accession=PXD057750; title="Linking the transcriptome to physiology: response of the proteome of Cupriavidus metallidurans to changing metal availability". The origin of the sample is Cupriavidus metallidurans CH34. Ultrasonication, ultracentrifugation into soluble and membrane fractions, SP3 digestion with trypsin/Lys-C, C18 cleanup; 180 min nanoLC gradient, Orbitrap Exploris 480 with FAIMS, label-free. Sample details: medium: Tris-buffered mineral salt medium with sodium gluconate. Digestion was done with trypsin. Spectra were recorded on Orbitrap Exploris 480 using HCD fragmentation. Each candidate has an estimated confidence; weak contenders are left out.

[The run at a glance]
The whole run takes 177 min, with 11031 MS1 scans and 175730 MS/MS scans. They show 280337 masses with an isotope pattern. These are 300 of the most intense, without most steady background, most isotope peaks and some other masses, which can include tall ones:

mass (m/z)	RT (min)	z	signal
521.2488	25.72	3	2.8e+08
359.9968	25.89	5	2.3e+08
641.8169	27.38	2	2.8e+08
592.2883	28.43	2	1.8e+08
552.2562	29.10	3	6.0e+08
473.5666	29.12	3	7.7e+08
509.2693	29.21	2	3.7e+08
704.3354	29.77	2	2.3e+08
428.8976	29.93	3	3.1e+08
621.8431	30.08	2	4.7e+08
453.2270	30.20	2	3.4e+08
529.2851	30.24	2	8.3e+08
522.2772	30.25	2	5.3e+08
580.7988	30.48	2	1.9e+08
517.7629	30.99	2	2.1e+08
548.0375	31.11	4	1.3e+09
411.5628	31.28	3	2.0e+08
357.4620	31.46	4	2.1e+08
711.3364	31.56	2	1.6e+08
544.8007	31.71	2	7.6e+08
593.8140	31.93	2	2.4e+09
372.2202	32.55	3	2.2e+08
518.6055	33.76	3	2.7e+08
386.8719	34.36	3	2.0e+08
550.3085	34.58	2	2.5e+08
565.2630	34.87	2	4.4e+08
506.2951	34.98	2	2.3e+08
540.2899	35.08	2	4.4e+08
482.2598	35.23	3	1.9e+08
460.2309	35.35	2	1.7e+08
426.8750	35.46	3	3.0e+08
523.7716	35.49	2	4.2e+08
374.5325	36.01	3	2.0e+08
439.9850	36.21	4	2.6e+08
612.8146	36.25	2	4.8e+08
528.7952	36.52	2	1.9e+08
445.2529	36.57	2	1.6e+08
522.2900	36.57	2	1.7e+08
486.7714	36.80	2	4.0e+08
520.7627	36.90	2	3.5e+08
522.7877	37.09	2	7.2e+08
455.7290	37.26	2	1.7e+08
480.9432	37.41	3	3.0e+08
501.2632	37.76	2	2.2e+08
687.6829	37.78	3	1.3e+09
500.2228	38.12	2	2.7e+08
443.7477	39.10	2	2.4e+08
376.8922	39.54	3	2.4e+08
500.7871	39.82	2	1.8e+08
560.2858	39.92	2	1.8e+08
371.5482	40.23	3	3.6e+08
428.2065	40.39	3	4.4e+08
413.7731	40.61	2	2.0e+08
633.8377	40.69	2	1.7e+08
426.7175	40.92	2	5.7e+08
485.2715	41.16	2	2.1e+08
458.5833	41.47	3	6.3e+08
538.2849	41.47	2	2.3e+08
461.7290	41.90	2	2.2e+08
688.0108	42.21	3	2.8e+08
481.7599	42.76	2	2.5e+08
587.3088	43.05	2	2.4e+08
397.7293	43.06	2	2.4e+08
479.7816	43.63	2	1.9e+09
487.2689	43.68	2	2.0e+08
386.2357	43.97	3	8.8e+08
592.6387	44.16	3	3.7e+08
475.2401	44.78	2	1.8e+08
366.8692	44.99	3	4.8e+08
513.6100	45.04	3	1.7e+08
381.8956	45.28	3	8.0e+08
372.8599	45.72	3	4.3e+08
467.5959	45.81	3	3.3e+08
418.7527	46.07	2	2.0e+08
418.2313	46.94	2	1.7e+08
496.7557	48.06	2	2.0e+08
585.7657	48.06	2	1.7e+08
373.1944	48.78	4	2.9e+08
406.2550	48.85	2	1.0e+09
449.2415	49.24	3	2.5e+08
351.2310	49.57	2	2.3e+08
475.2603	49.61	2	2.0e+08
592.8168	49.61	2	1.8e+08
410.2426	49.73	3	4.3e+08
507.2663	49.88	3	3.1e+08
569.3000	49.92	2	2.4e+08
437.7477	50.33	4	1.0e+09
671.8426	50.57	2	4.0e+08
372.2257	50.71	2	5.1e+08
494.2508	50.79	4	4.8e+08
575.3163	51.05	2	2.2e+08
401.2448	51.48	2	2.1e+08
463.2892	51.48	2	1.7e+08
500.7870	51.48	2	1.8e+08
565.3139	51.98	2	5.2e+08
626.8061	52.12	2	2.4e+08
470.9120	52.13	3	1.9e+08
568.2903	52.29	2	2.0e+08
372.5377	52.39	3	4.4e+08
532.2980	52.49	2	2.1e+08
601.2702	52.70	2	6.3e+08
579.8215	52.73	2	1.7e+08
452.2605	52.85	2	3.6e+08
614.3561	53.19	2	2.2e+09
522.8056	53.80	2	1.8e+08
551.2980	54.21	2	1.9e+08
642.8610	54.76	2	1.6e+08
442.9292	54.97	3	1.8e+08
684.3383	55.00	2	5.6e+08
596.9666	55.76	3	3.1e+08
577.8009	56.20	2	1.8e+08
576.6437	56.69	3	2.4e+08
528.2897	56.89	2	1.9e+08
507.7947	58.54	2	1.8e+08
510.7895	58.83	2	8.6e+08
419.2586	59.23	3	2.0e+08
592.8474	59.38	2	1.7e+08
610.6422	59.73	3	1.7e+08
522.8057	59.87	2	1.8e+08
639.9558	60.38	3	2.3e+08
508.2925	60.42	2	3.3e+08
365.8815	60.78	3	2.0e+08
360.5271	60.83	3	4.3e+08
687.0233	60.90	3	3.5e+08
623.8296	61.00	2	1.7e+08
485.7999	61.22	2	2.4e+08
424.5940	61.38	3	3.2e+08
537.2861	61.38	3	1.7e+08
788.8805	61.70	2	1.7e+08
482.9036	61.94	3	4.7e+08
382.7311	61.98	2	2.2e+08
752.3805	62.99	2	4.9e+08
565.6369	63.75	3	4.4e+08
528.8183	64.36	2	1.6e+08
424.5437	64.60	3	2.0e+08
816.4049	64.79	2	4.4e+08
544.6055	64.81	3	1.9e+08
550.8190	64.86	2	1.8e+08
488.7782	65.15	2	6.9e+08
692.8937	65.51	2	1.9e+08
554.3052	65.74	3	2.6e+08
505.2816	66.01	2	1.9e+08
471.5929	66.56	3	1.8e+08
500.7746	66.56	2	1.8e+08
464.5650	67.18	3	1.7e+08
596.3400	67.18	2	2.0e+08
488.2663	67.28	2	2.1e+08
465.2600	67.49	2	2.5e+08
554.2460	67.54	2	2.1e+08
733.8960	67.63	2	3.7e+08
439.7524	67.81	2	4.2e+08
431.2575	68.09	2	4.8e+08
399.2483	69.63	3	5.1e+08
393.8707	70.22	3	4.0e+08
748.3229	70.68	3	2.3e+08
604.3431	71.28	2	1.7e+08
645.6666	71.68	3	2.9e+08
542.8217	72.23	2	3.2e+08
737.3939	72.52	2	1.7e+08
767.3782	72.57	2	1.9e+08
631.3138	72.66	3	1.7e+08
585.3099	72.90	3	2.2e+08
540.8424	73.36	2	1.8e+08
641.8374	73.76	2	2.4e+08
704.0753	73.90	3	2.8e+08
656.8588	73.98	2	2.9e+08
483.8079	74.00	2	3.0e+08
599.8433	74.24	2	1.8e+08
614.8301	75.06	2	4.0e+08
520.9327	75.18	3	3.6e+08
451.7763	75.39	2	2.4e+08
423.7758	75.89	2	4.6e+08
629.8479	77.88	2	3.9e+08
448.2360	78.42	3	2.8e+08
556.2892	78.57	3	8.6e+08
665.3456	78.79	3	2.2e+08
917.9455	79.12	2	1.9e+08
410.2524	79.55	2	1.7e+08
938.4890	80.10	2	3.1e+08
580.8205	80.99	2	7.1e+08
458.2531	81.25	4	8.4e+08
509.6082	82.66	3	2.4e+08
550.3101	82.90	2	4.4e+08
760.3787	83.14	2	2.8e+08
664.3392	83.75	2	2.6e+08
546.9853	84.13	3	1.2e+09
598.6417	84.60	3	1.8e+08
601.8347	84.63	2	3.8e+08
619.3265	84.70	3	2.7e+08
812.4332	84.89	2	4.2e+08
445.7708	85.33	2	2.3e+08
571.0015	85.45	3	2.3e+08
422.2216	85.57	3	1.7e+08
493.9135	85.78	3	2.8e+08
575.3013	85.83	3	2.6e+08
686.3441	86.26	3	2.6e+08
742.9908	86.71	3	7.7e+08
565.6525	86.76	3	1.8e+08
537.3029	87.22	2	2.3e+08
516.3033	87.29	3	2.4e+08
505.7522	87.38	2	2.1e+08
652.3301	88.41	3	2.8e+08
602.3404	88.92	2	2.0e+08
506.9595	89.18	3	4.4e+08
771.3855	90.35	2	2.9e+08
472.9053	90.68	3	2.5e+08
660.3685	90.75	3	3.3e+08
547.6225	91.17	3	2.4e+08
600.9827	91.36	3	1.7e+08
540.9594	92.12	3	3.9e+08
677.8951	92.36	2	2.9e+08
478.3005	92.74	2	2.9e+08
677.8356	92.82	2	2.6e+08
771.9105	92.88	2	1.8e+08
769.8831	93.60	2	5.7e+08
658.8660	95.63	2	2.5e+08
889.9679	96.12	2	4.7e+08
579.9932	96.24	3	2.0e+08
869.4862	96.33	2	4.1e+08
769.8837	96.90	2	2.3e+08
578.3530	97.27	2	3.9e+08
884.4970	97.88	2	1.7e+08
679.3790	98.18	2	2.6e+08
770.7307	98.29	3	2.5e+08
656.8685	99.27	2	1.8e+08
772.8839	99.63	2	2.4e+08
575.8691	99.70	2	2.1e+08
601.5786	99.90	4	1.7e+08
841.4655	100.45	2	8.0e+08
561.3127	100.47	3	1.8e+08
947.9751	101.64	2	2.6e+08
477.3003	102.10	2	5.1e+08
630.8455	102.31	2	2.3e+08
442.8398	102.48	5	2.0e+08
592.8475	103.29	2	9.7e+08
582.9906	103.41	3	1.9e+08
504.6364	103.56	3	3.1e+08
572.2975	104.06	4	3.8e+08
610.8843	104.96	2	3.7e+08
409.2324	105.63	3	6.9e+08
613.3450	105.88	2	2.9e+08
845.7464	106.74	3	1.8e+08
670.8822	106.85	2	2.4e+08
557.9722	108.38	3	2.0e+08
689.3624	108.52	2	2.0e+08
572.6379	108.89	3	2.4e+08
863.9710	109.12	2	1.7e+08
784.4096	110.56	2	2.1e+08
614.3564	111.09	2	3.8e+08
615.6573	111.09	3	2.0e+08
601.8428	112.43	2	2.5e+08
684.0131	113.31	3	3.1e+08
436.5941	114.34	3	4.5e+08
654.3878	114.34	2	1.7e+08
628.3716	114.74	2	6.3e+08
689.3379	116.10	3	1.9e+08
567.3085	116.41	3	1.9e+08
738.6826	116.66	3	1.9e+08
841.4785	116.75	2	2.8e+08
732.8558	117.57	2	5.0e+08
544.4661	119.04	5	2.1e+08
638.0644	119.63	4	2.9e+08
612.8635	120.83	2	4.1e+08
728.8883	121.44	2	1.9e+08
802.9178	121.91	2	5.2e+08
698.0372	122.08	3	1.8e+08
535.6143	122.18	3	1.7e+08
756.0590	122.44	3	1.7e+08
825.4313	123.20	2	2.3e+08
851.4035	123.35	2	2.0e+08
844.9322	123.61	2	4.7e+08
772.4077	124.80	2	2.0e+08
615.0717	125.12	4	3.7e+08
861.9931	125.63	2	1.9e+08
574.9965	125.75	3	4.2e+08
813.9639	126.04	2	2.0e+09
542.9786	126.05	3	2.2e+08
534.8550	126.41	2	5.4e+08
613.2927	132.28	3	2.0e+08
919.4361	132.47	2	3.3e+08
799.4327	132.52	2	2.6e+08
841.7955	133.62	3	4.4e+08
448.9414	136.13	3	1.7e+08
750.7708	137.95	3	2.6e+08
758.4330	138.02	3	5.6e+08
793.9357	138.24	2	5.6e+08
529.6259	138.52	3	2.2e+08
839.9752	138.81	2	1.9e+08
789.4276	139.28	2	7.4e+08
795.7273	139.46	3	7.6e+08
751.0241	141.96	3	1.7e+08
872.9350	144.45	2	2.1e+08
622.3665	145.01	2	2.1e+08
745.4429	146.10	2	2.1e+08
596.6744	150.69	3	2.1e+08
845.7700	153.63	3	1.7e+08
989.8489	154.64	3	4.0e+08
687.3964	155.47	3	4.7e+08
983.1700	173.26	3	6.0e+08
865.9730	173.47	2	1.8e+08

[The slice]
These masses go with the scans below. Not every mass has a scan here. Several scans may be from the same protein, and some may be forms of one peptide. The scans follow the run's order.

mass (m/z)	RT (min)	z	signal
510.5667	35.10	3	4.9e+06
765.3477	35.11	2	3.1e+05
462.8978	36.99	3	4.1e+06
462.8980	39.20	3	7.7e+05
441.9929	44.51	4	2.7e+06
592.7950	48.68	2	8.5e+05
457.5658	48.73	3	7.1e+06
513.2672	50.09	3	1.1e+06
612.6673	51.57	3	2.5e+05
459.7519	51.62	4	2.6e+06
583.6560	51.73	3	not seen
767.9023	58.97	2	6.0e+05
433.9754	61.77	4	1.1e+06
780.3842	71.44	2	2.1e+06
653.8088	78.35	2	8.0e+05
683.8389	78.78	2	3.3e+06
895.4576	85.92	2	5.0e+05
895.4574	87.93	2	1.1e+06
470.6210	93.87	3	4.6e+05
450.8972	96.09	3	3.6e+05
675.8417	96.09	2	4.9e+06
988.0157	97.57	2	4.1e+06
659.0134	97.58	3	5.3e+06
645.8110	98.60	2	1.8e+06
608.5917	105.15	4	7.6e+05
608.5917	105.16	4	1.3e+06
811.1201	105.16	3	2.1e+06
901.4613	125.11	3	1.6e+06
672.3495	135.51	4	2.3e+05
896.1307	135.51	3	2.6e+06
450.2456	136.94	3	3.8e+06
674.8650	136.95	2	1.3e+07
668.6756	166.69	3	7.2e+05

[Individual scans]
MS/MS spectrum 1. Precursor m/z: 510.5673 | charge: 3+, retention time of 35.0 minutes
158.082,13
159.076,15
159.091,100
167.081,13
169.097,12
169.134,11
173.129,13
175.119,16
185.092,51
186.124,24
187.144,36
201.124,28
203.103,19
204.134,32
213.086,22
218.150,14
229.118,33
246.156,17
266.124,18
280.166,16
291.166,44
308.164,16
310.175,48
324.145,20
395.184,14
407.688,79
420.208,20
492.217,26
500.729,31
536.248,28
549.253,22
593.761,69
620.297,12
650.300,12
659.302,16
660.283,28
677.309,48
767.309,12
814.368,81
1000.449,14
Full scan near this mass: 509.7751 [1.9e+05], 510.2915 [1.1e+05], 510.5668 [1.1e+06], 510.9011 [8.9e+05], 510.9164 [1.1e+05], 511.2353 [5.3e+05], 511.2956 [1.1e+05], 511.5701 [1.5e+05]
Interpretation: ETIDAWHQEESGK
Reliability: confident, 99%
Runners-up: nothing close
Protein: Universal stress protein, UspA family (uspA1, Q1LR82)
Annotation: imm W 159.091, y2-H2O 186.124, int ID-CO 201.124, a2 203.103, y2 204.134, b2-H2O 213.086, int ID 229.118, y5-H2O^2+ 266.124, y3 291.166, int WH 324.145, int AWH 395.184, y7^2+ 407.688, y4 420.208, y8-NH3^2+ 492.217, y8^2+ 500.729, y9^2+ 536.248, y5 549.253, y10^2+ 593.761, y11^2+ 650.300, y6-H2O 659.302, y6-NH3 660.283, y6 677.309, y7 814.368, y8 1000.449

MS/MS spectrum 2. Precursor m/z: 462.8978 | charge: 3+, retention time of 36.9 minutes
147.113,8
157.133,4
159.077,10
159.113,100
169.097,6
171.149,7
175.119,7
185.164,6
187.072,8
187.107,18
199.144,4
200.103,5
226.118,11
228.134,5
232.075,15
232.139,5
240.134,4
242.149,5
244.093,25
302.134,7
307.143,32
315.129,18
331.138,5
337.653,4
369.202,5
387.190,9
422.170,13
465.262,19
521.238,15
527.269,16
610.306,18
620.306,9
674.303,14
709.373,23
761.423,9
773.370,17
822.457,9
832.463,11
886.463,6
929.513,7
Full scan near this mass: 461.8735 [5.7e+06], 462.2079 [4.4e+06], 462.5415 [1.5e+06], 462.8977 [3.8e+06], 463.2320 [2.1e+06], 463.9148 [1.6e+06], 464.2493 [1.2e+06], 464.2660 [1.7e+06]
Interpretation: SVDAGAIVM(ox)GTHGR
Reliability: confident, 99%
Runners-up: nothing close
Protein: Universal stress protein, UspA family (uspA1, Q1LR82)
Annotation: int GT 159.077, a2 159.113, b2-H2O 169.097, y1 175.119, int DA 187.072, b2 187.107, int AGA 200.103, y2 232.139, int GAI 242.149, int DAG 244.093, b3 302.134, int DAGA 315.129, y6^2+ 337.653, y3 369.202, y7^2+ 387.190, y5 527.269, y6-CH4SO 610.306, y6 674.303, y7-CH4SO 709.373, y7 773.370, y8-CH4SO 822.457, y8 886.463

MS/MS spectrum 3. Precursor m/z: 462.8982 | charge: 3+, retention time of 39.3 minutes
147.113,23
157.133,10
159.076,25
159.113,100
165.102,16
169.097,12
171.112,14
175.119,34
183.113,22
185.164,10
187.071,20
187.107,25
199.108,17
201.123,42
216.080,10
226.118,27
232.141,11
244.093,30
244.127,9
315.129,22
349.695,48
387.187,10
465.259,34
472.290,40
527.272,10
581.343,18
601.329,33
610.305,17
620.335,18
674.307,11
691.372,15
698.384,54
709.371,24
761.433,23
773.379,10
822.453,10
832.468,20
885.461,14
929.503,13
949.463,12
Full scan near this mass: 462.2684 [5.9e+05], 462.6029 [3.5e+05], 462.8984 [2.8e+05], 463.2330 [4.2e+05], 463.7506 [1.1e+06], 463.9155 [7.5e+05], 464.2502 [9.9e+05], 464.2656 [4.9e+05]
The same precursor as scan 2, but 2 min later. Recurring here: scan 2's b2, y1, y2, y5, y6, y7 and y7^2+.
Interpretation: SVDAGAIVM(ox)GTHGR
Reliability: probable, 90%
Runners-up: nothing close
Protein: Universal stress protein, UspA family (uspA1, Q1LR82)
Annotation: a2 159.113, b2-H2O 169.097, y1 175.119, b2 187.107, y2 232.141, int DAG 244.093, int DAGA 315.129, y7^2+ 387.187, y5 527.272, y6-CH4SO 610.305, y6 674.307, y7-CH4SO 709.371, y7 773.379

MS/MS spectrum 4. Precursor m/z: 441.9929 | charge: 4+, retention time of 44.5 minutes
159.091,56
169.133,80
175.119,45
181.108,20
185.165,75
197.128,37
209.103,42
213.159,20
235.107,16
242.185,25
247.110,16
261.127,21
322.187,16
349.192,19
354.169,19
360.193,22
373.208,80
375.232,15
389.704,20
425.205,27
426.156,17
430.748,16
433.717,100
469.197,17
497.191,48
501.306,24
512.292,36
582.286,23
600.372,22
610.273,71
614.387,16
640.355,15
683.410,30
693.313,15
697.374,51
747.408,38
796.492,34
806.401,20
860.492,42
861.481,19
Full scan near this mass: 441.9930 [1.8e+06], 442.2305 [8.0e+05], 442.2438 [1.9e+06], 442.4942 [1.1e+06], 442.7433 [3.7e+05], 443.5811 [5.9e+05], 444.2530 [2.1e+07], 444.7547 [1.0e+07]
Interpretation: VLAHAGC(cam)PVIM(ox)VKPEK
Reliability: probable, 90%
Runners-up: nothing close
Protein: Universal stress protein, UspA family (uspA1, Q1LR82)
Annotation: a2 185.165, b2 213.159, int LAH 322.187, int VIM(ox) 360.193, y3 373.208, int HAGC(cam) 426.156, y7^2+ 430.748, y4 501.306, y5 600.372, y6-CH4SO 683.410, y6 747.408, y7-CH4SO 796.492, b8 806.401, y7 860.492

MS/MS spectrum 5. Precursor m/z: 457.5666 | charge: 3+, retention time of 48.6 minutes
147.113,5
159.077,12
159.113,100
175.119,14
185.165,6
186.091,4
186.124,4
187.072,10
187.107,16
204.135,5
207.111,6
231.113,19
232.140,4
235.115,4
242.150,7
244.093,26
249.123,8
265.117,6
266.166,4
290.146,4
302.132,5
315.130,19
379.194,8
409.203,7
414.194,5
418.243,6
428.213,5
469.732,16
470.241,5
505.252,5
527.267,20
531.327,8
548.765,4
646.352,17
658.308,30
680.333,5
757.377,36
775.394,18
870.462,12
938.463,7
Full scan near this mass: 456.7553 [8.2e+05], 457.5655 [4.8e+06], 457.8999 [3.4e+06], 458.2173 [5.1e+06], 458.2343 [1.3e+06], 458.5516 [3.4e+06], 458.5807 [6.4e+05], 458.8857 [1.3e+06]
Relative to scan 2, the neutral mass is about 15.99 Da lighter. Shared peaks include scan 2's b2, b3, y1, y2 and y5. Moved by the same mass, divided by the ion's charge: scan 2's y6 to 658.308, y7 to 757.377, y7^2+ to 379.194, y8 to 870.462.
Interpretation: SVDAGAIVMGTHGR
Reliability: confident, 99%
Runners-up: nothing close
Protein: Universal stress protein, UspA family (uspA1, Q1LR82)
Annotation: int GT 159.077, a2 159.113, y1 175.119, int DA 187.072, b2 187.107, y2 232.140, int GAI 242.150, int DAG 244.093, b3 302.132, int DAGA 315.130, y7^2+ 379.194, y4 470.241, y5 527.267, y6 658.308, y7 757.377, y8 870.462
Probably co-isolated: EFSAYEDLKDR, charge 3, m/z 458.22; its peaks: y2 290.146, y3 418.243, y4 531.327, y5 646.352, y6 775.394, y7 938.463

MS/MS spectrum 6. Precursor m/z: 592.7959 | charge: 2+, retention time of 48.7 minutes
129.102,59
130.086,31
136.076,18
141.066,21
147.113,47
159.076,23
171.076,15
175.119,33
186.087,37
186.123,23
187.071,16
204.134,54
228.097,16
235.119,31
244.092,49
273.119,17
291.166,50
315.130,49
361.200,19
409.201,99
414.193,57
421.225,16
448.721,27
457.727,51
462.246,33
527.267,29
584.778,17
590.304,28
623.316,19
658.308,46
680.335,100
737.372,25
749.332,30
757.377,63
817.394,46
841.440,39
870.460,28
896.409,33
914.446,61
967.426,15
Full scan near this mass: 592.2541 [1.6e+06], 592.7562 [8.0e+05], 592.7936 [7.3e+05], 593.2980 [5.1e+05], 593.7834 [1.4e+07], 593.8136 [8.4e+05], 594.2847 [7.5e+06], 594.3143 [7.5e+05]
Compared with scan 5, this peptide measures about 186.10 Da lighter. Recurring here: scan 5's y1, y5, y6, y7 and y8.
Interpretation: DAGAIVMGTHGR
Reliability: confident, 99%
Runners-up: nothing close
Protein: Universal stress protein, UspA family (uspA1, Q1LR82)
Annotation: a2 159.076, y1 175.119, b2 187.071, b3 244.092, b4 315.130, y9-H2O^2+ 462.246, y5 527.267, y6 658.308, y7 757.377, y8 870.460

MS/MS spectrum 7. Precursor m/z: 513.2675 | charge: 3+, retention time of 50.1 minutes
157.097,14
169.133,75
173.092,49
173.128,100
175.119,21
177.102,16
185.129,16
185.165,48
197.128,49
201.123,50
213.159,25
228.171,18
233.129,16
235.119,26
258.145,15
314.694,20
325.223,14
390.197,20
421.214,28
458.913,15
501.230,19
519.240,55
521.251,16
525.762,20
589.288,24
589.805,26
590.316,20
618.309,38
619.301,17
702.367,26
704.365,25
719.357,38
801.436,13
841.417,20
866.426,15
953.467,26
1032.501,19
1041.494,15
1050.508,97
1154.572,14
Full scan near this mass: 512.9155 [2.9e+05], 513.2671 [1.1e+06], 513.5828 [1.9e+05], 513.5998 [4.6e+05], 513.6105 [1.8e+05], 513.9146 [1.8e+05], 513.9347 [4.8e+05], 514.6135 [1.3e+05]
Interpretation: YPVKPSFTVENEK
Reliability: confident, 99%
Runners-up: nothing close
Protein: LemA like protein (lemA, Q1LQM5)
Annotation: a2 233.129, y2-H2O 258.145, int PVK 325.223, y3 390.197, y12^3+ 458.913, y4-H2O 501.230, y4 519.240, y9^2+ 525.762, y10^2+ 589.805, y5 618.309, y6 719.357, b7-H2O 801.436, y7 866.426, y8 953.467, y9-H2O 1032.501, y9 1050.508

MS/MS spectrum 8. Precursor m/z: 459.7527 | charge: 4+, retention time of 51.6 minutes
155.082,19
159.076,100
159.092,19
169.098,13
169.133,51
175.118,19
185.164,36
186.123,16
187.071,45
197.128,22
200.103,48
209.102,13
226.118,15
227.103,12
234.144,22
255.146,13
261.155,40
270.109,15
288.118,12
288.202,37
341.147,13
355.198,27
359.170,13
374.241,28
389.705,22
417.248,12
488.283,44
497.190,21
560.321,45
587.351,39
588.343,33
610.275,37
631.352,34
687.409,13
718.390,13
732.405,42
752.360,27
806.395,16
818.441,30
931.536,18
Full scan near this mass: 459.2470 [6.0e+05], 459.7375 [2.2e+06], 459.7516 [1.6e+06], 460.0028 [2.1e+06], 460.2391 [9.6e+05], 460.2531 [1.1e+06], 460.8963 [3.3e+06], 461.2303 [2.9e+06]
Compared with scan 4, the neutral mass is about 71.04 Da heavier. The peaks in common include that scan's b8. Moved by the same mass: scan 4's y6 to 818.441 (y7 here), y7 to 931.536 (y8 here).
Interpretation: VLAHAGC(cam)PVIMVKPEKS
Reliability: probable, 90%
Runners-up: nothing close
Protein: Universal stress protein, UspA family (uspA1, Q1LR82)
Annotation: a2 185.164, y2 234.144, y5 588.343, y6 687.409, b8 806.395, y7 818.441, y8 931.536
Probably co-isolated: DATAWLNK, charge 2, m/z 459.74; its peaks: b2 187.071, y2 261.155, b3 288.118, y3 374.241, y4 560.321, y6 732.405

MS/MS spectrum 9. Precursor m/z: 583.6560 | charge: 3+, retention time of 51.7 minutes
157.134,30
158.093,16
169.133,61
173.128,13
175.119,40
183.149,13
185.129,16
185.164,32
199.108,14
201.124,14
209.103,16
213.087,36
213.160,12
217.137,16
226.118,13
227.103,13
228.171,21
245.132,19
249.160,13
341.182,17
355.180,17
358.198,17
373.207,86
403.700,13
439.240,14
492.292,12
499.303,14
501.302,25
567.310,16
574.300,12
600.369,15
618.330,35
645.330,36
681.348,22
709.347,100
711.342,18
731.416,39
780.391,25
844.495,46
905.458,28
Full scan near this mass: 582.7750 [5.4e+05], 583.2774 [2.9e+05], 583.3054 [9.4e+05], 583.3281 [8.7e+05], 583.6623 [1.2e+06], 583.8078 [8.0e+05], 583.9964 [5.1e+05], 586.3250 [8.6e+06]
Against scan 4, the neutral mass is about 16.00 Da lighter. The peaks in common include scan 4's b2, y3, y4 and y5. Moved by the same mass: that scan's y6 to 731.416, y7 to 844.495.
Interpretation: VLAHAGC(cam)PVIMVKPEK
Reliability: confident, 99%
Runners-up: nothing close
Protein: Universal stress protein, UspA family (uspA1, Q1LR82)
Annotation: int LA-CO 157.134, int LA 185.129, a2 185.164, int PE-CO 199.108, int AH 209.103, b2 213.160, int IM-CO 217.137, int PE 227.103, int VK 228.171, int IM 245.132, b7^2+ 355.180, y3 373.207, b8^2+ 403.700, b5 492.292, y4 501.302, y5 600.369, a7 681.348, b7 709.347, y6 731.416, y7 844.495, b9 905.458

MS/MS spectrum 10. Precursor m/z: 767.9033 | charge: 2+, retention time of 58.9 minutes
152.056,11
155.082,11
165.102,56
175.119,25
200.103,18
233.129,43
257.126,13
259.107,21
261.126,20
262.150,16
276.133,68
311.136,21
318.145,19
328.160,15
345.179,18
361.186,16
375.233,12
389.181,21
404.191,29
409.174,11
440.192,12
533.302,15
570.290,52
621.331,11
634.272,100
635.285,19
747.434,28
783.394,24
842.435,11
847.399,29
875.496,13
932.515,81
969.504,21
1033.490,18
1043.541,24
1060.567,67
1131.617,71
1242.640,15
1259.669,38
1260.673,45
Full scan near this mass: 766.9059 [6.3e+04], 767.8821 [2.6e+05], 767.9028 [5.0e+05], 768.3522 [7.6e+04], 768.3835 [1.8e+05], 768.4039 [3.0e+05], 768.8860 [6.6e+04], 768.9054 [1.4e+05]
Interpretation: FQQAQGQLTSALSR
Reliability: confident, 99%
Runners-up: nothing close
Protein: LemA like protein (lemA, Q1LQM5)
Annotation: y1 175.119, int QA 200.103, b2-NH3 259.107, y2 262.150, b2 276.133, int QQA 328.160, y3 375.233, b3 404.191, y5 533.302, y12-H2O^2+ 621.331, y7 747.434, y8 875.496, y9 932.515, y10-NH3 1043.541, y10 1060.567, y11 1131.617, y12-NH3 1242.640, y12 1259.669, y12 isotope 1260.673

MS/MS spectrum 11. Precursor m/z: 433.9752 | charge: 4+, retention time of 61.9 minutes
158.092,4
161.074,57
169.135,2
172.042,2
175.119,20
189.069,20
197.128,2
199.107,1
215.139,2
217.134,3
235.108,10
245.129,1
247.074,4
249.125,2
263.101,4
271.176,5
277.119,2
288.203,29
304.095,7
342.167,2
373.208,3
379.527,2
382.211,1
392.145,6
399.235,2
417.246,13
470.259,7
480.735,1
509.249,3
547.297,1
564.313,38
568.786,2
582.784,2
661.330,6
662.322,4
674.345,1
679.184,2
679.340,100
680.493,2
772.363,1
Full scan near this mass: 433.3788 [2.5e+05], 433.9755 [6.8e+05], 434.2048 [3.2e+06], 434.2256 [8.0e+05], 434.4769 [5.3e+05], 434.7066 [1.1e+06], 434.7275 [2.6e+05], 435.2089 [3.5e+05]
Interpretation: VPFEQHALHGFPPEK
Reliability: possible, 55%
Runners-up: anything else - possible, 45%
Protein: Universal stress protein, UspA family (uspA1, Q1LR82), if the peptide is right
Annotation: a2 169.135, b2 197.128, y3 373.208, y4 470.259, y6 674.345
Probably co-isolated: GMDFEIR, charge 2, m/z 434.20; its peaks: y1 175.119, b2 189.069, y2 288.203, b3 304.095, y3 417.246, y4 564.313, y5 679.340

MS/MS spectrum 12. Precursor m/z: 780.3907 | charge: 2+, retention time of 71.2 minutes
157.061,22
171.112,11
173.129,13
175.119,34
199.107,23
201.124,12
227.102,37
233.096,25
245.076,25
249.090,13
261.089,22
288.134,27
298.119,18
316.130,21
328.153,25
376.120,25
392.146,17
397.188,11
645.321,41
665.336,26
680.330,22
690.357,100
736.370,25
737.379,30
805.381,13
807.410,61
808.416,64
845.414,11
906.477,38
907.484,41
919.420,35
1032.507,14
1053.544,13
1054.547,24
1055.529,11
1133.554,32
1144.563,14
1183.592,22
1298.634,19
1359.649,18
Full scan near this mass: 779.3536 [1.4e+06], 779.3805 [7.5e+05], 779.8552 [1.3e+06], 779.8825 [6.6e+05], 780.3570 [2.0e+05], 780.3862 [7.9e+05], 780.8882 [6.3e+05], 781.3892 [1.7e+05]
Interpretation: VTPETLNDPEAFAR
Reliability: confident, 99%
Runners-up: nothing close
Protein: LemA like protein (lemA, Q1LQM5)
Annotation: a2 173.129, y1 175.119, b2 201.124, y12^2+ 680.330, y6 690.357, b7-H2O 737.379, y7 805.381, y8 919.420, y9 1032.507, y10 1133.554, y12 1359.649
Probably co-isolated: MEDEFVAAGYGVNR, charge 2, m/z 779.35; its peaks: b2 261.089, y6 665.336, y7 736.370, y8 807.410, y9 906.477, y10 1053.544

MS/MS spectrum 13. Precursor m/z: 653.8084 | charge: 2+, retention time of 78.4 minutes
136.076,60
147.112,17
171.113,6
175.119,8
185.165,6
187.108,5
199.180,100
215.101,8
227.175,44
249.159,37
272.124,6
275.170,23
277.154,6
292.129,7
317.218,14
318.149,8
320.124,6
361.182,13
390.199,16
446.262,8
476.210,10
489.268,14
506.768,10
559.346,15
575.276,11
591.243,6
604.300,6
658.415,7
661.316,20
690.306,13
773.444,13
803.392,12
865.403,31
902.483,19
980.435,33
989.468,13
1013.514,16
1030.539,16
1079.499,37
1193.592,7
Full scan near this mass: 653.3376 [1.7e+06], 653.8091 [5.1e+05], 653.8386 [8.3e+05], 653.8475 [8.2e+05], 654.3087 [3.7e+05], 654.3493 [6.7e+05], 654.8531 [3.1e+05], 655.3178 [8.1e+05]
Interpretation: LGM(ox)WLDVN(deam)GER
Reliability: probable, 90%
Runners-up: nothing close
Protein: Fumarylacetoacetate hydrolase family protein (Rmet_0020, Q1LSH0)
Annotation: b2 171.113, y1 175.119, b3 318.149, y3 361.182, y4 476.210, y5 575.276, y6 690.306, y7 803.392, y8 989.468

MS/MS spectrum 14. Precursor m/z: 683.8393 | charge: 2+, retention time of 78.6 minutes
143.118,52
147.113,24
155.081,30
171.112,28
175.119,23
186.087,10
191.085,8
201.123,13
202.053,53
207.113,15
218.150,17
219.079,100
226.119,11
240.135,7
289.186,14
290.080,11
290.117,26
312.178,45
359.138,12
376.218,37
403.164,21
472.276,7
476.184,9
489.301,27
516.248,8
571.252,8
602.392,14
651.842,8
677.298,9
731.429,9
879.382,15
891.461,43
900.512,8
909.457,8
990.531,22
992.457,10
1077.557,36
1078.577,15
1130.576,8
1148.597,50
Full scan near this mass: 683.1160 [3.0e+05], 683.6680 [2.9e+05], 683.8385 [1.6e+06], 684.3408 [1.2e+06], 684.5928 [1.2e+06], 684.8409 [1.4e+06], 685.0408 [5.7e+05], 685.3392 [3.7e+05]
Interpretation: AM(ox)ASVC(cam)EILSAAK
Reliability: confident, 99%
Runners-up: nothing close
Protein: Universal stress protein, UspA family (uspA1, Q1LR82)
Annotation: y1 147.113, b2-CH4SO 155.081, a2 191.085, y2-NH3 201.123, y2 218.150, b2 219.079, b3-CH4SO 226.119, y3 289.186, int C(cam)E 290.080, b3 290.117, b4-H2O 359.138, y4 376.218, int C(cam)EI 403.164, y5-NH3 472.276, int SVC(cam)E 476.184, y5 489.301, int C(cam)EIL 516.248, y6 602.392, prec-CH4SO^2+ 651.842, y7 731.429, y8 891.461, y9 990.531, y10 1077.557, y11-H2O 1130.576, y11 1148.597

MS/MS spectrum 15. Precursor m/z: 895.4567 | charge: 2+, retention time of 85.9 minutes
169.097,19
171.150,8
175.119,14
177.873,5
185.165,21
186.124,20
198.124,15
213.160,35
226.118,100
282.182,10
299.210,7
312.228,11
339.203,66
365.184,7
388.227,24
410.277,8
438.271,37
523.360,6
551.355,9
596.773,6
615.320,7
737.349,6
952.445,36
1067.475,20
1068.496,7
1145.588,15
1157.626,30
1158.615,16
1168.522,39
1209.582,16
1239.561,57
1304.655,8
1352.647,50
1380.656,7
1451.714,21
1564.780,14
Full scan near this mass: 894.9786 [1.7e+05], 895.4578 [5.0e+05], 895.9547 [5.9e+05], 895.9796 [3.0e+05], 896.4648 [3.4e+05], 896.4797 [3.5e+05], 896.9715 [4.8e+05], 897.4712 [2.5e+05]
Interpretation: PQIVLATDGSAFSDAAAR
Reliability: confident, 99%
Runners-up: nothing close
Protein: Universal stress protein, UspA family (uspA1, Q1LR82)
Annotation: y1 175.119, int IV-CO 185.165, a2 198.124, int IV 213.160, b2 226.118, b3 339.203, y4 388.227, a4 410.277, b4 438.271, a5 523.360, b5 551.355, y7 737.349, y10 952.445, y11 1067.475, y12 1168.522, y13 1239.561, y14 1352.647, y15 1451.714, y16 1564.780

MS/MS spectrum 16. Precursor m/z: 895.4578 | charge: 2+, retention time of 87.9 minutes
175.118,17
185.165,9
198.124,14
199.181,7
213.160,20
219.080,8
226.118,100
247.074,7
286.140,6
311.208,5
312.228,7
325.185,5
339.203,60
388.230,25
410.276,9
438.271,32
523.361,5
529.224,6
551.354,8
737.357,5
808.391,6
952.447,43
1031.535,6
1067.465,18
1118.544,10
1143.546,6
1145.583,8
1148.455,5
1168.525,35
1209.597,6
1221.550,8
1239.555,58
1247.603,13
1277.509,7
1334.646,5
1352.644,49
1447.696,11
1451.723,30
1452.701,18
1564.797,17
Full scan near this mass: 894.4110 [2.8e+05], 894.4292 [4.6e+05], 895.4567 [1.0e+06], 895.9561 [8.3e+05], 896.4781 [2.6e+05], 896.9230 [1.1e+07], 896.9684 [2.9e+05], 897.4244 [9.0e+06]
The same precursor as scan 15, but 2 min later. The peaks in common include scan 15's y7, y10, y11, y12, y13, y14, y15 and y16.
Interpretation: PQIVLATDGSAFSDAAAR
Reliability: confident, 99%
Runners-up: nothing close
Protein: Universal stress protein, UspA family (uspA1, Q1LR82)
Annotation: y1 175.118, int IV-CO 185.165, a2 198.124, int IV 213.160, b2 226.118, a3 311.208, b3 339.203, y4 388.230, a4 410.276, b4 438.271, a5 523.361, b5 551.354, y7 737.357, y8 808.391, y10 952.447, y11 1067.465, y12 1168.525, y13-H2O 1221.550, y13 1239.555, y14 1352.644, y15 1451.723, y16 1564.797

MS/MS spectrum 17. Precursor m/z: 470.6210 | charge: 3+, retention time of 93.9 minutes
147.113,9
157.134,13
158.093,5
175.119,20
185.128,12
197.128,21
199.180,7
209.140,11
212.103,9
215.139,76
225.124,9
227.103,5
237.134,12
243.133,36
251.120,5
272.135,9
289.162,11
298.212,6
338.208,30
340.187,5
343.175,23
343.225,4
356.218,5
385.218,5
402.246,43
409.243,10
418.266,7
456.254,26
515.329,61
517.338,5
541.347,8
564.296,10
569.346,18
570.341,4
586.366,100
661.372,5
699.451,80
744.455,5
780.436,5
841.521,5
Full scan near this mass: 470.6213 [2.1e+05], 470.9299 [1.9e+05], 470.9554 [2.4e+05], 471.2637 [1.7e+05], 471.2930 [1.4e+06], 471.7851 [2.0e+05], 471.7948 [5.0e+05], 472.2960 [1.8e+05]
Interpretation: RADLIPNLVATVK
Reliability: probable, 90%
Runners-up: nothing close
Protein: LemA like protein (lemA, Q1LQM5)
Annotation: y1 147.113, b3 343.175, y4 418.266, b4 456.254, y5 517.338, a5 541.347, b5 569.346, y7 744.455, b7 780.436, y8 841.521

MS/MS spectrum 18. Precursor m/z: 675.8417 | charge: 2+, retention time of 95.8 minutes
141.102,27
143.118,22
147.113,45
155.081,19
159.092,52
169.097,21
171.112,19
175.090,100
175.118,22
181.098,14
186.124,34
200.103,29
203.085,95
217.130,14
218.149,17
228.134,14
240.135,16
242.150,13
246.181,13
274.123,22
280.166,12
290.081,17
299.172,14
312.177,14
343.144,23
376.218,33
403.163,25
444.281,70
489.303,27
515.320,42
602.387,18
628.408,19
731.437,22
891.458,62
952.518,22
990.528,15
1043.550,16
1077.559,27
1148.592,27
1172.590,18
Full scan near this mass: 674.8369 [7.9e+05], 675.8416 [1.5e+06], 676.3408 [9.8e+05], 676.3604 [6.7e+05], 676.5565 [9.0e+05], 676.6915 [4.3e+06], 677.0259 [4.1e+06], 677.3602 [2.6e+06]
Against scan 14, this peptide measures about 16.00 Da lighter. The peaks in common include that scan's y2, y4, y5, y6, y8, y9, y10 and y11. Moved by the same mass: scan 14's b2 to 203.085, b3 to 274.123.
Interpretation: AMASVC(cam)EILSAAK
Reliability: confident, 99%
Runners-up: nothing close
Protein: Universal stress protein, UspA family (uspA1, Q1LR82)
Annotation: y1 147.113, a2 175.090, b2 203.085, y2 218.149, b3 274.123, int C(cam)E 290.081, b4-H2O 343.144, y4 376.218, int C(cam)EI 403.163, y5 489.303, y6 602.387, y8 891.458, y9 990.528, y10 1077.559, y11 1148.592

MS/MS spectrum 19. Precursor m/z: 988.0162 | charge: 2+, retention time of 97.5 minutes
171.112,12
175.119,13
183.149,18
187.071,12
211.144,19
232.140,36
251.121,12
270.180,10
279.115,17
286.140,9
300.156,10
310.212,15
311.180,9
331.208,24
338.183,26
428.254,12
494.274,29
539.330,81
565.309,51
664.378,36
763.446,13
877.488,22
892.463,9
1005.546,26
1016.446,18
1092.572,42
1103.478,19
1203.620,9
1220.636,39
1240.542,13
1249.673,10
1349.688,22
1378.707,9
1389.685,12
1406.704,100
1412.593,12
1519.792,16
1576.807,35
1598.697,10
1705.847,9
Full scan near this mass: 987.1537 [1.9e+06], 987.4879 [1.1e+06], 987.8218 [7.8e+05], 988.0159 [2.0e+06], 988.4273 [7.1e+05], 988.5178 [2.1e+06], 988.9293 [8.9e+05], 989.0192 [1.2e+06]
Interpretation: LGVEGLGEQSQNVVAYVGR
Reliability: confident, 99%
Runners-up: nothing close
Protein: Fumarylacetoacetate hydrolase family protein (Rmet_0020, Q1LSH0)
Annotation: b2 171.112, y1 175.119, int EG 187.071, y2 232.140, b3 270.180, int GVE 286.140, int EGL 300.156, y3 331.208, y4 494.274, y5 565.309, y6 664.378, y7 763.446, y8 877.488, y9 1005.546, y10 1092.572, y11-NH3 1203.620, y11 1220.636, y12 1349.688, y13-NH3 1389.685, y13 1406.704, y14 1519.792, y15 1576.807, y16 1705.847

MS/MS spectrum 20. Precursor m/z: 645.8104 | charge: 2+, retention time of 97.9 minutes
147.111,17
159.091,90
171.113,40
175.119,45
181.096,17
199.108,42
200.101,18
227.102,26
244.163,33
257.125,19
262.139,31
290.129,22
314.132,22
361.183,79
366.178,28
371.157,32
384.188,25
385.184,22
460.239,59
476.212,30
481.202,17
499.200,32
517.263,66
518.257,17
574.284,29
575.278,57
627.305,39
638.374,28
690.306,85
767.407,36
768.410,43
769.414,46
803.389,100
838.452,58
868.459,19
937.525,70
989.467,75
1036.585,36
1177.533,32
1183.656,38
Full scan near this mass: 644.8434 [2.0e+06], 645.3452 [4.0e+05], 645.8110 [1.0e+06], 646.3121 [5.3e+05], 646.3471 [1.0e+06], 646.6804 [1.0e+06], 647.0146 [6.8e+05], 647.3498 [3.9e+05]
Relative to scan 13, the neutral mass is about 16.00 Da lighter. Recurring here: scan 13's b2, y1, y3, y4, y5, y6, y7 and y8.
Interpretation: LGMWLDVN(deam)GER
Reliability: confident, 99%
Runners-up: nothing close
Protein: Fumarylacetoacetate hydrolase family protein (Rmet_0020, Q1LSH0)
Annotation: imm W 159.091, b2 171.113, y1 175.119, y3 361.183, y4 476.212, y5 575.278, y6 690.306, y7 803.389, y8 989.467, y10 1177.533

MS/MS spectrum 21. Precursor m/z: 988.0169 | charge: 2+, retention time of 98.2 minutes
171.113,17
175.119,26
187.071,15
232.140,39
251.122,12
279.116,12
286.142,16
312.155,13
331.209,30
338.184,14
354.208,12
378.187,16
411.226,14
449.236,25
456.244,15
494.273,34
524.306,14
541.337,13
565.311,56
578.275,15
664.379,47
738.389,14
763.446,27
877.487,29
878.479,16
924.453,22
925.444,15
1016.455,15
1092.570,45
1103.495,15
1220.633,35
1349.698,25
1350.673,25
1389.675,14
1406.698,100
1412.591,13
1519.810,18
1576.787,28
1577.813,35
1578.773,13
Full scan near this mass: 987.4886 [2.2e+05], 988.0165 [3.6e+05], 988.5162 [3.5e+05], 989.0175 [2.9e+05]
The same precursor as scan 19. Shared peaks include that scan's y7, y8, y10, y11, y12, y13, y14 and y15.
Interpretation: LGVEGLGEQSQNVVAYVGR
Reliability: confident, 99%
Runners-up: nothing close
Protein: Fumarylacetoacetate hydrolase family protein (Rmet_0020, Q1LSH0)
Annotation: b2 171.113, y1 175.119, int EG 187.071, y2 232.140, int GVE 286.142, y3 331.209, b5 456.244, y4 494.273, y5 565.311, y6 664.379, y7 763.446, y8 877.487, y10 1092.570, y11 1220.633, y12 1349.698, y13-NH3 1389.675, y13 1406.698, y14 1519.810, y15 1576.787

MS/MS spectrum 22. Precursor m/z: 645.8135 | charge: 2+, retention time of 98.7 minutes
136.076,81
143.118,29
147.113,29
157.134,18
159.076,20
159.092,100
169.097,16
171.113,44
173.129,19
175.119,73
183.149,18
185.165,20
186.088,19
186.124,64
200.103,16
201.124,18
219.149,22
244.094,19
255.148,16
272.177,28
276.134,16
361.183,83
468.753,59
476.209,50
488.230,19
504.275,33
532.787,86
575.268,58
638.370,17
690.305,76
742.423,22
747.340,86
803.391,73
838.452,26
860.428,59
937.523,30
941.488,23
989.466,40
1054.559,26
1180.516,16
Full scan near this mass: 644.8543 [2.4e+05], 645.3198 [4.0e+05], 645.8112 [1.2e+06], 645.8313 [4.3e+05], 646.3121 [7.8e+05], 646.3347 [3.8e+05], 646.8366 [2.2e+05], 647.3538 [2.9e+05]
Same precursor as scan 20. Recurring here: scan 20's b2, y1, y3, y4, y5, y6, y7 and y8.
Interpretation: LGMWLDVN(deam)GER
Reliability: confident, 99%
Runners-up: nothing close
Protein: Fumarylacetoacetate hydrolase family protein (Rmet_0020, Q1LSH0)
Annotation: a2 143.118, imm W 159.092, b2 171.113, y1 175.119, y3 361.183, y4 476.209, b4 488.230, y5 575.268, y6 690.305, y7 803.391, y8 989.466

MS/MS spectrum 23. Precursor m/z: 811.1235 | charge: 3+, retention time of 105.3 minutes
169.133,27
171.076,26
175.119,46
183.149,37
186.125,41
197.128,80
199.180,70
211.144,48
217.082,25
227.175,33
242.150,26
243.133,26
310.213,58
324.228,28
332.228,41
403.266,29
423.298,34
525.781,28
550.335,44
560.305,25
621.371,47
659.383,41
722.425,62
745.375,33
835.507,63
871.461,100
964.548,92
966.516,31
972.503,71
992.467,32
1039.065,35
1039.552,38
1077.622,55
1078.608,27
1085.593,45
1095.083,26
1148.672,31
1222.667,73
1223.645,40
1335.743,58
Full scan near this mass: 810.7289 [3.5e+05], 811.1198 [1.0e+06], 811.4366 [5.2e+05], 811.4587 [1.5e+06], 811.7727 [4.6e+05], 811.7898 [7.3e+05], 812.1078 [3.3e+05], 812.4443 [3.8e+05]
Interpretation: LLQTGFTVHVIHITPDVTGQVR
Reliability: probable, 90%
Runners-up: nothing close
Protein: Universal stress protein, UspA family (uspA1, Q1LR82)
Annotation: y1 175.119, a2 199.180, b2 227.175, y6 659.383, y8 871.461, y9 972.503, y19^2+ 1039.065, b10-H2O 1078.608, y10 1085.593, y11 1222.667, y12 1335.743

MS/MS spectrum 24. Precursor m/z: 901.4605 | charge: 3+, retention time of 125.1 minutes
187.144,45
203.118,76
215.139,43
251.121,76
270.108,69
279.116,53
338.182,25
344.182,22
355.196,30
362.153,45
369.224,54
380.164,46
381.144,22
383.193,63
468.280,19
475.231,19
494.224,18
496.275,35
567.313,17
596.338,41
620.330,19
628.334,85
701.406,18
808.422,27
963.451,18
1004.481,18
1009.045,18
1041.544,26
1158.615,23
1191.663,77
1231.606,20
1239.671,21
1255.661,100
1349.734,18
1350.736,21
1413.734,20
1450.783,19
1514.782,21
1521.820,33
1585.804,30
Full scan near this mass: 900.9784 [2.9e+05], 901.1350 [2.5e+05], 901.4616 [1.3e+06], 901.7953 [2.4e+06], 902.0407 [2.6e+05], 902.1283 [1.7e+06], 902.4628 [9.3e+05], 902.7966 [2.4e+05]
Interpretation: FMTLEPGDLIATGTPPGVGM(ox)GFKPPR
Reliability: probable, 90%
Runners-up: nothing close
Protein: Fumarylacetoacetate hydrolase family protein (Rmet_0020, Q1LSH0)
Annotation: int TL-CO 187.144, int TL 215.139, a2 251.121, int PGD 270.108, b2 279.116, int TLE 344.182, b3-H2O 362.153, y3 369.224, b3 380.164, int PGDL 383.193, b4-H2O 475.231, int PGDLI 496.275, int PGDLIA 567.313, y12-CH4SO^2+ 596.338, y12^2+ 628.334, y6 701.406, b9 1004.481, y11 1158.615, y12-CH4SO 1191.663, y12 1255.661, y14-CH4SO 1349.734, y14-CH4SO isotope 1350.736, y14 1413.734, y15-CH4SO 1450.783, y15 1514.782, y16-CH4SO 1521.820, y16 1585.804

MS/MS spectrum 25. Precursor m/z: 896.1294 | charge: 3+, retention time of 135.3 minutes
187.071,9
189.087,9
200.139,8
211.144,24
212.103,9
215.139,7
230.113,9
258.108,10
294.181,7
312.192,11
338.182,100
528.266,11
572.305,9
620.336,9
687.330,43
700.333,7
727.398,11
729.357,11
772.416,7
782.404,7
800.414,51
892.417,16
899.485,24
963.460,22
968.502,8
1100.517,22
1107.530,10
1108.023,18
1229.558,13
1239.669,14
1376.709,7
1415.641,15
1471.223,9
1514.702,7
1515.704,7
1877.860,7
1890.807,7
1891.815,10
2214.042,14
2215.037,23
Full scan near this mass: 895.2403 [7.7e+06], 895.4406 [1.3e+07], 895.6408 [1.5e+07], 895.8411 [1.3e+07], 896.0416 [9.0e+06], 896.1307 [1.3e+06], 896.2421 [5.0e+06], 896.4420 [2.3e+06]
Interpretation: FMTLEPGDLIATGTPPGVGMGFKPPR
Reliability: possible, 60%
Runners-up: anything else - possible, 40%
Protein: Fumarylacetoacetate hydrolase family protein (Rmet_0020, Q1LSH0), if the peptide is right
Annotation: y12^2+ 620.336, y12 1239.669

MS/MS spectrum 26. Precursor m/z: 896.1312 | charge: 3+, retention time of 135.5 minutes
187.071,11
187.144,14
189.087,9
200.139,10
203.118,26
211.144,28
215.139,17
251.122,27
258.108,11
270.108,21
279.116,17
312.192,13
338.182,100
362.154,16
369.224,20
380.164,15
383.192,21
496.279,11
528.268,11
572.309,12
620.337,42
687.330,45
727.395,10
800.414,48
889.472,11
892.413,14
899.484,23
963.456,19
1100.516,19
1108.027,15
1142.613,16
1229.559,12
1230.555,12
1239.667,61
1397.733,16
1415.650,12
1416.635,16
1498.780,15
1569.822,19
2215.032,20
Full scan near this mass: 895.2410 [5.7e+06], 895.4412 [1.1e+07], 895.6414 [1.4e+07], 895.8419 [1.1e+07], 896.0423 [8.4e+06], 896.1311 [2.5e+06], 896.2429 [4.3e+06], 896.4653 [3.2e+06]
Relative to scan 24, the neutral mass is about 15.99 Da lighter. Shared peaks include that scan's b2, b3 and y3. Moved by the same mass, divided by the ion's charge: that scan's y11 to 1142.613, y12 to 1239.667, y12^2+ to 620.337, y14 to 1397.733, y15 to 1498.780.
Interpretation: FMTLEPGDLIATGTPPGVGMGFKPPR
Reliability: probable, 90%
Runners-up: nothing close
Protein: Fumarylacetoacetate hydrolase family protein (Rmet_0020, Q1LSH0)
Annotation: a2 251.122, int PGD 270.108, b2 279.116, b3-H2O 362.154, y3 369.224, b3 380.164, int PGDL 383.192, int PGDLI 496.279, y12^2+ 620.337, y8 889.472, y11 1142.613, y12 1239.667, y14 1397.733, y15 1498.780, y16 1569.822
Probably co-isolated: KADGSLDLVSTSNAATPLTTDAKPLLTC(cam)DVWEHAYYIDYR, charge 5, m/z 895.04; its peaks: b2 200.139, y2 338.182, b7 687.330, b8 800.414, y6 892.413, b9 899.484, y7 963.456, y8 1100.516, y9 1229.559

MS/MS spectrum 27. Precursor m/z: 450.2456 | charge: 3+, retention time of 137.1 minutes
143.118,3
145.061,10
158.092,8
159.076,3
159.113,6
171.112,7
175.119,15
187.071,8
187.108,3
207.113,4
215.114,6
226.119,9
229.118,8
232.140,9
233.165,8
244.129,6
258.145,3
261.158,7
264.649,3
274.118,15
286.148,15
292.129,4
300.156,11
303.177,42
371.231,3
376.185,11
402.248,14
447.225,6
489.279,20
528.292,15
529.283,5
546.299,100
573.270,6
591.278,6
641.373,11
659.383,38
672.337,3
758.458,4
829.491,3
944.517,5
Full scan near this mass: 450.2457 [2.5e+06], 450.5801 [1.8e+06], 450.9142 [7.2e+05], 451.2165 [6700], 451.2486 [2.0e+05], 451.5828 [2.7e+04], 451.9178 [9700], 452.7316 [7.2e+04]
Interpretation: GSFLDAVIGSVAGR
Reliability: confident, 99%
Runners-up: nothing close
Protein: Universal stress protein, UspA family (uspA1, Q1LR82)
Annotation: int AV-CO 143.118, b2 145.061, y1-NH3 158.092, int DA-CO 159.076, int SV-CO 159.113, int AV 171.112, y1 175.119, int DA 187.071, int SV 187.108, y2-NH3 215.114, int GSV-H2O 226.119, int LD 229.118, y2 232.140, int FL-CO 233.165, int GSV 244.129, int IGS 258.145, int FL 261.158, y6-H2O^2+ 264.649, b3-H2O 274.118, y3-NH3 286.148, b3 292.129, int LDA 300.156, y3 303.177, int FLD 376.185, y4 402.248, int FLDA 447.225, y5 489.279, y6-H2O 528.292, y6 546.299, b6-H2O 573.270, b6 591.278, y7-H2O 641.373, y7 659.383, b7-H2O 672.337, y8 758.458, y9 829.491, y10 944.517

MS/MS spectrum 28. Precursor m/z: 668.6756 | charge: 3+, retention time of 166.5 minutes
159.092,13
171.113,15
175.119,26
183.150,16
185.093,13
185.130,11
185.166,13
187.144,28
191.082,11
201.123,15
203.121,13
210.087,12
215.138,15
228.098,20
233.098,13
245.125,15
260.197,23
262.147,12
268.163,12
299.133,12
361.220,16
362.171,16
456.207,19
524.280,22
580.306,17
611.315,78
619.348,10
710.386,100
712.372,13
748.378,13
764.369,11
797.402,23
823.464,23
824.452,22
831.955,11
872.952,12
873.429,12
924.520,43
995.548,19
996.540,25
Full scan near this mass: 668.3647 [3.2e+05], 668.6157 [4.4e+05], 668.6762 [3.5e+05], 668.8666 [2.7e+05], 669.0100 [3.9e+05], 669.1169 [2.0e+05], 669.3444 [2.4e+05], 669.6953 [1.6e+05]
Interpretation: GSTATMVFDVATIVSYVSR
Reliability: confident, 99%
Runners-up: nothing close
Protein: Fumarylacetoacetate hydrolase family protein (Rmet_0020, Q1LSH0)
Annotation: int VA 171.113, y1 175.119, int TI-CO 187.144, int TI 215.138, b3-H2O 228.098, int TM 233.098, y2-NH3 245.125, y2 262.147, b4-H2O 299.133, y3 361.220, int VFD 362.171, y4 524.280, y5 611.315, y6 710.386, y7 823.464, y8 924.520, y9 995.548

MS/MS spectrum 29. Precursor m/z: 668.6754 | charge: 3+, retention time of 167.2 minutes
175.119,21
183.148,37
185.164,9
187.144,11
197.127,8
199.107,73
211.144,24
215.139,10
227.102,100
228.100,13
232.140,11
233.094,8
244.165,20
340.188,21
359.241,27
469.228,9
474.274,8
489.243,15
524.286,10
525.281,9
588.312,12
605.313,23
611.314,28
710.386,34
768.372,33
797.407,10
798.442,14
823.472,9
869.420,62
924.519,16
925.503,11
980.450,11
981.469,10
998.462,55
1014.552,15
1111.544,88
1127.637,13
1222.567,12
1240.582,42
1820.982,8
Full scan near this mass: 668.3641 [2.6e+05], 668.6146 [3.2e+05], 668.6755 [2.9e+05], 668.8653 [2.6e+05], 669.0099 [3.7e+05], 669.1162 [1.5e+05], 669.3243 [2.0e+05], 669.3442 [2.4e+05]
The same precursor as scan 28. Shared peaks include scan 28's y1, y4, y5, y6, y7 and y8.
Interpretation: GSTATMVFDVATIVSYVSR
Reliability: probable, 90%
Runners-up: nothing close
Protein: Fumarylacetoacetate hydrolase family protein (Rmet_0020, Q1LSH0)
Annotation: y1 175.119, b3-H2O 228.100, y4 524.286, y5 611.314, y6 710.386, y7 823.472, y8 924.519

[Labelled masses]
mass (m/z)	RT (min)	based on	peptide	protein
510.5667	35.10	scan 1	ETIDAWHQEESGK	uspA1
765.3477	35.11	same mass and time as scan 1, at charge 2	ETIDAWHQEESGK	uspA1
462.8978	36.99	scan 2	SVDAGAIVM(ox)GTHGR	uspA1
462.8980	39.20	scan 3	SVDAGAIVM(ox)GTHGR	uspA1
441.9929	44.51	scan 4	VLAHAGC(cam)PVIM(ox)VKPEK	uspA1
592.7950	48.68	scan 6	DAGAIVMGTHGR	uspA1
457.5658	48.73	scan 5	SVDAGAIVMGTHGR	uspA1
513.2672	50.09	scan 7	YPVKPSFTVENEK	lemA
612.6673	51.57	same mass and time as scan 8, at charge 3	VLAHAGC(cam)PVIMVKPEKS	uspA1
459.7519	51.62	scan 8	VLAHAGC(cam)PVIMVKPEKS	uspA1
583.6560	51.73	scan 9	VLAHAGC(cam)PVIMVKPEK	uspA1
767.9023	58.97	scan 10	FQQAQGQLTSALSR	lemA
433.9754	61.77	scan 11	VPFEQHALHGFPPEK (uncertain)	uspA1, if the peptide is right
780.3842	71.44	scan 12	VTPETLNDPEAFAR	lemA
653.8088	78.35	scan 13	LGM(ox)WLDVN(deam)GER	Fumarylacetoacetate hydrolase family protein (Q1LSH0)
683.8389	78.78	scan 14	AM(ox)ASVC(cam)EILSAAK	uspA1
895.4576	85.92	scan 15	PQIVLATDGSAFSDAAAR	uspA1
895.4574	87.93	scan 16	PQIVLATDGSAFSDAAAR	uspA1
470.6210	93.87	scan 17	RADLIPNLVATVK	lemA
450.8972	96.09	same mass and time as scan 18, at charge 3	AMASVC(cam)EILSAAK	uspA1
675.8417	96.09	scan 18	AMASVC(cam)EILSAAK	uspA1
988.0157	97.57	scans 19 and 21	LGVEGLGEQSQNVVAYVGR	Fumarylacetoacetate hydrolase family protein (Q1LSH0)
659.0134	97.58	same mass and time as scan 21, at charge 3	LGVEGLGEQSQNVVAYVGR	Fumarylacetoacetate hydrolase family protein (Q1LSH0)
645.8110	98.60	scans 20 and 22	LGMWLDVN(deam)GER	Fumarylacetoacetate hydrolase family protein (Q1LSH0)
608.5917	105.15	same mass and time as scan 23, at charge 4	LLQTGFTVHVIHITPDVTGQVR	uspA1
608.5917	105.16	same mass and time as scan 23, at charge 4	LLQTGFTVHVIHITPDVTGQVR	uspA1
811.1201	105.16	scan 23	LLQTGFTVHVIHITPDVTGQVR	uspA1
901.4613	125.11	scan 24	FMTLEPGDLIATGTPPGVGM(ox)GFKPPR	Fumarylacetoacetate hydrolase family protein (Q1LSH0)
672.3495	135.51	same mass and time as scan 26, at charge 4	FMTLEPGDLIATGTPPGVGMGFKPPR	Fumarylacetoacetate hydrolase family protein (Q1LSH0)
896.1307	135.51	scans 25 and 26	FMTLEPGDLIATGTPPGVGMGFKPPR	Fumarylacetoacetate hydrolase family protein (Q1LSH0)
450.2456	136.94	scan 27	GSFLDAVIGSVAGR	uspA1
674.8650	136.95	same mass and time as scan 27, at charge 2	GSFLDAVIGSVAGR	uspA1
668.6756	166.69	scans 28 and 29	GSTATMVFDVATIVSYVSR	Fumarylacetoacetate hydrolase family protein (Q1LSH0)

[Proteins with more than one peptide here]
- Scans 1, 2, 3, 4, 5, 6, 8, 9, 14, 15, 16, 18, 23 and 27: 9 peptides of Universal stress protein, UspA family (uspA1, Q1LR82). These scans cover residues 2-19, 26-47, 53-78 and 100-144 of its 144 residues. Scan 11 may belong here too.
- Scans 7, 10, 12 and 17: 4 peptides of LemA like protein (lemA, Q1LQM5). These scans cover residues 51-63, 88-115 and 178-190 of its 200 residues.
- Scans 13, 19, 20, 21, 22, 24, 26, 28 and 29: 4 peptides of Fumarylacetoacetate hydrolase family protein (Rmet_0020, Q1LSH0). These scans cover residues 196-206, 210-254 and 264-282 of its 288 residues. Scan 25 may belong here too.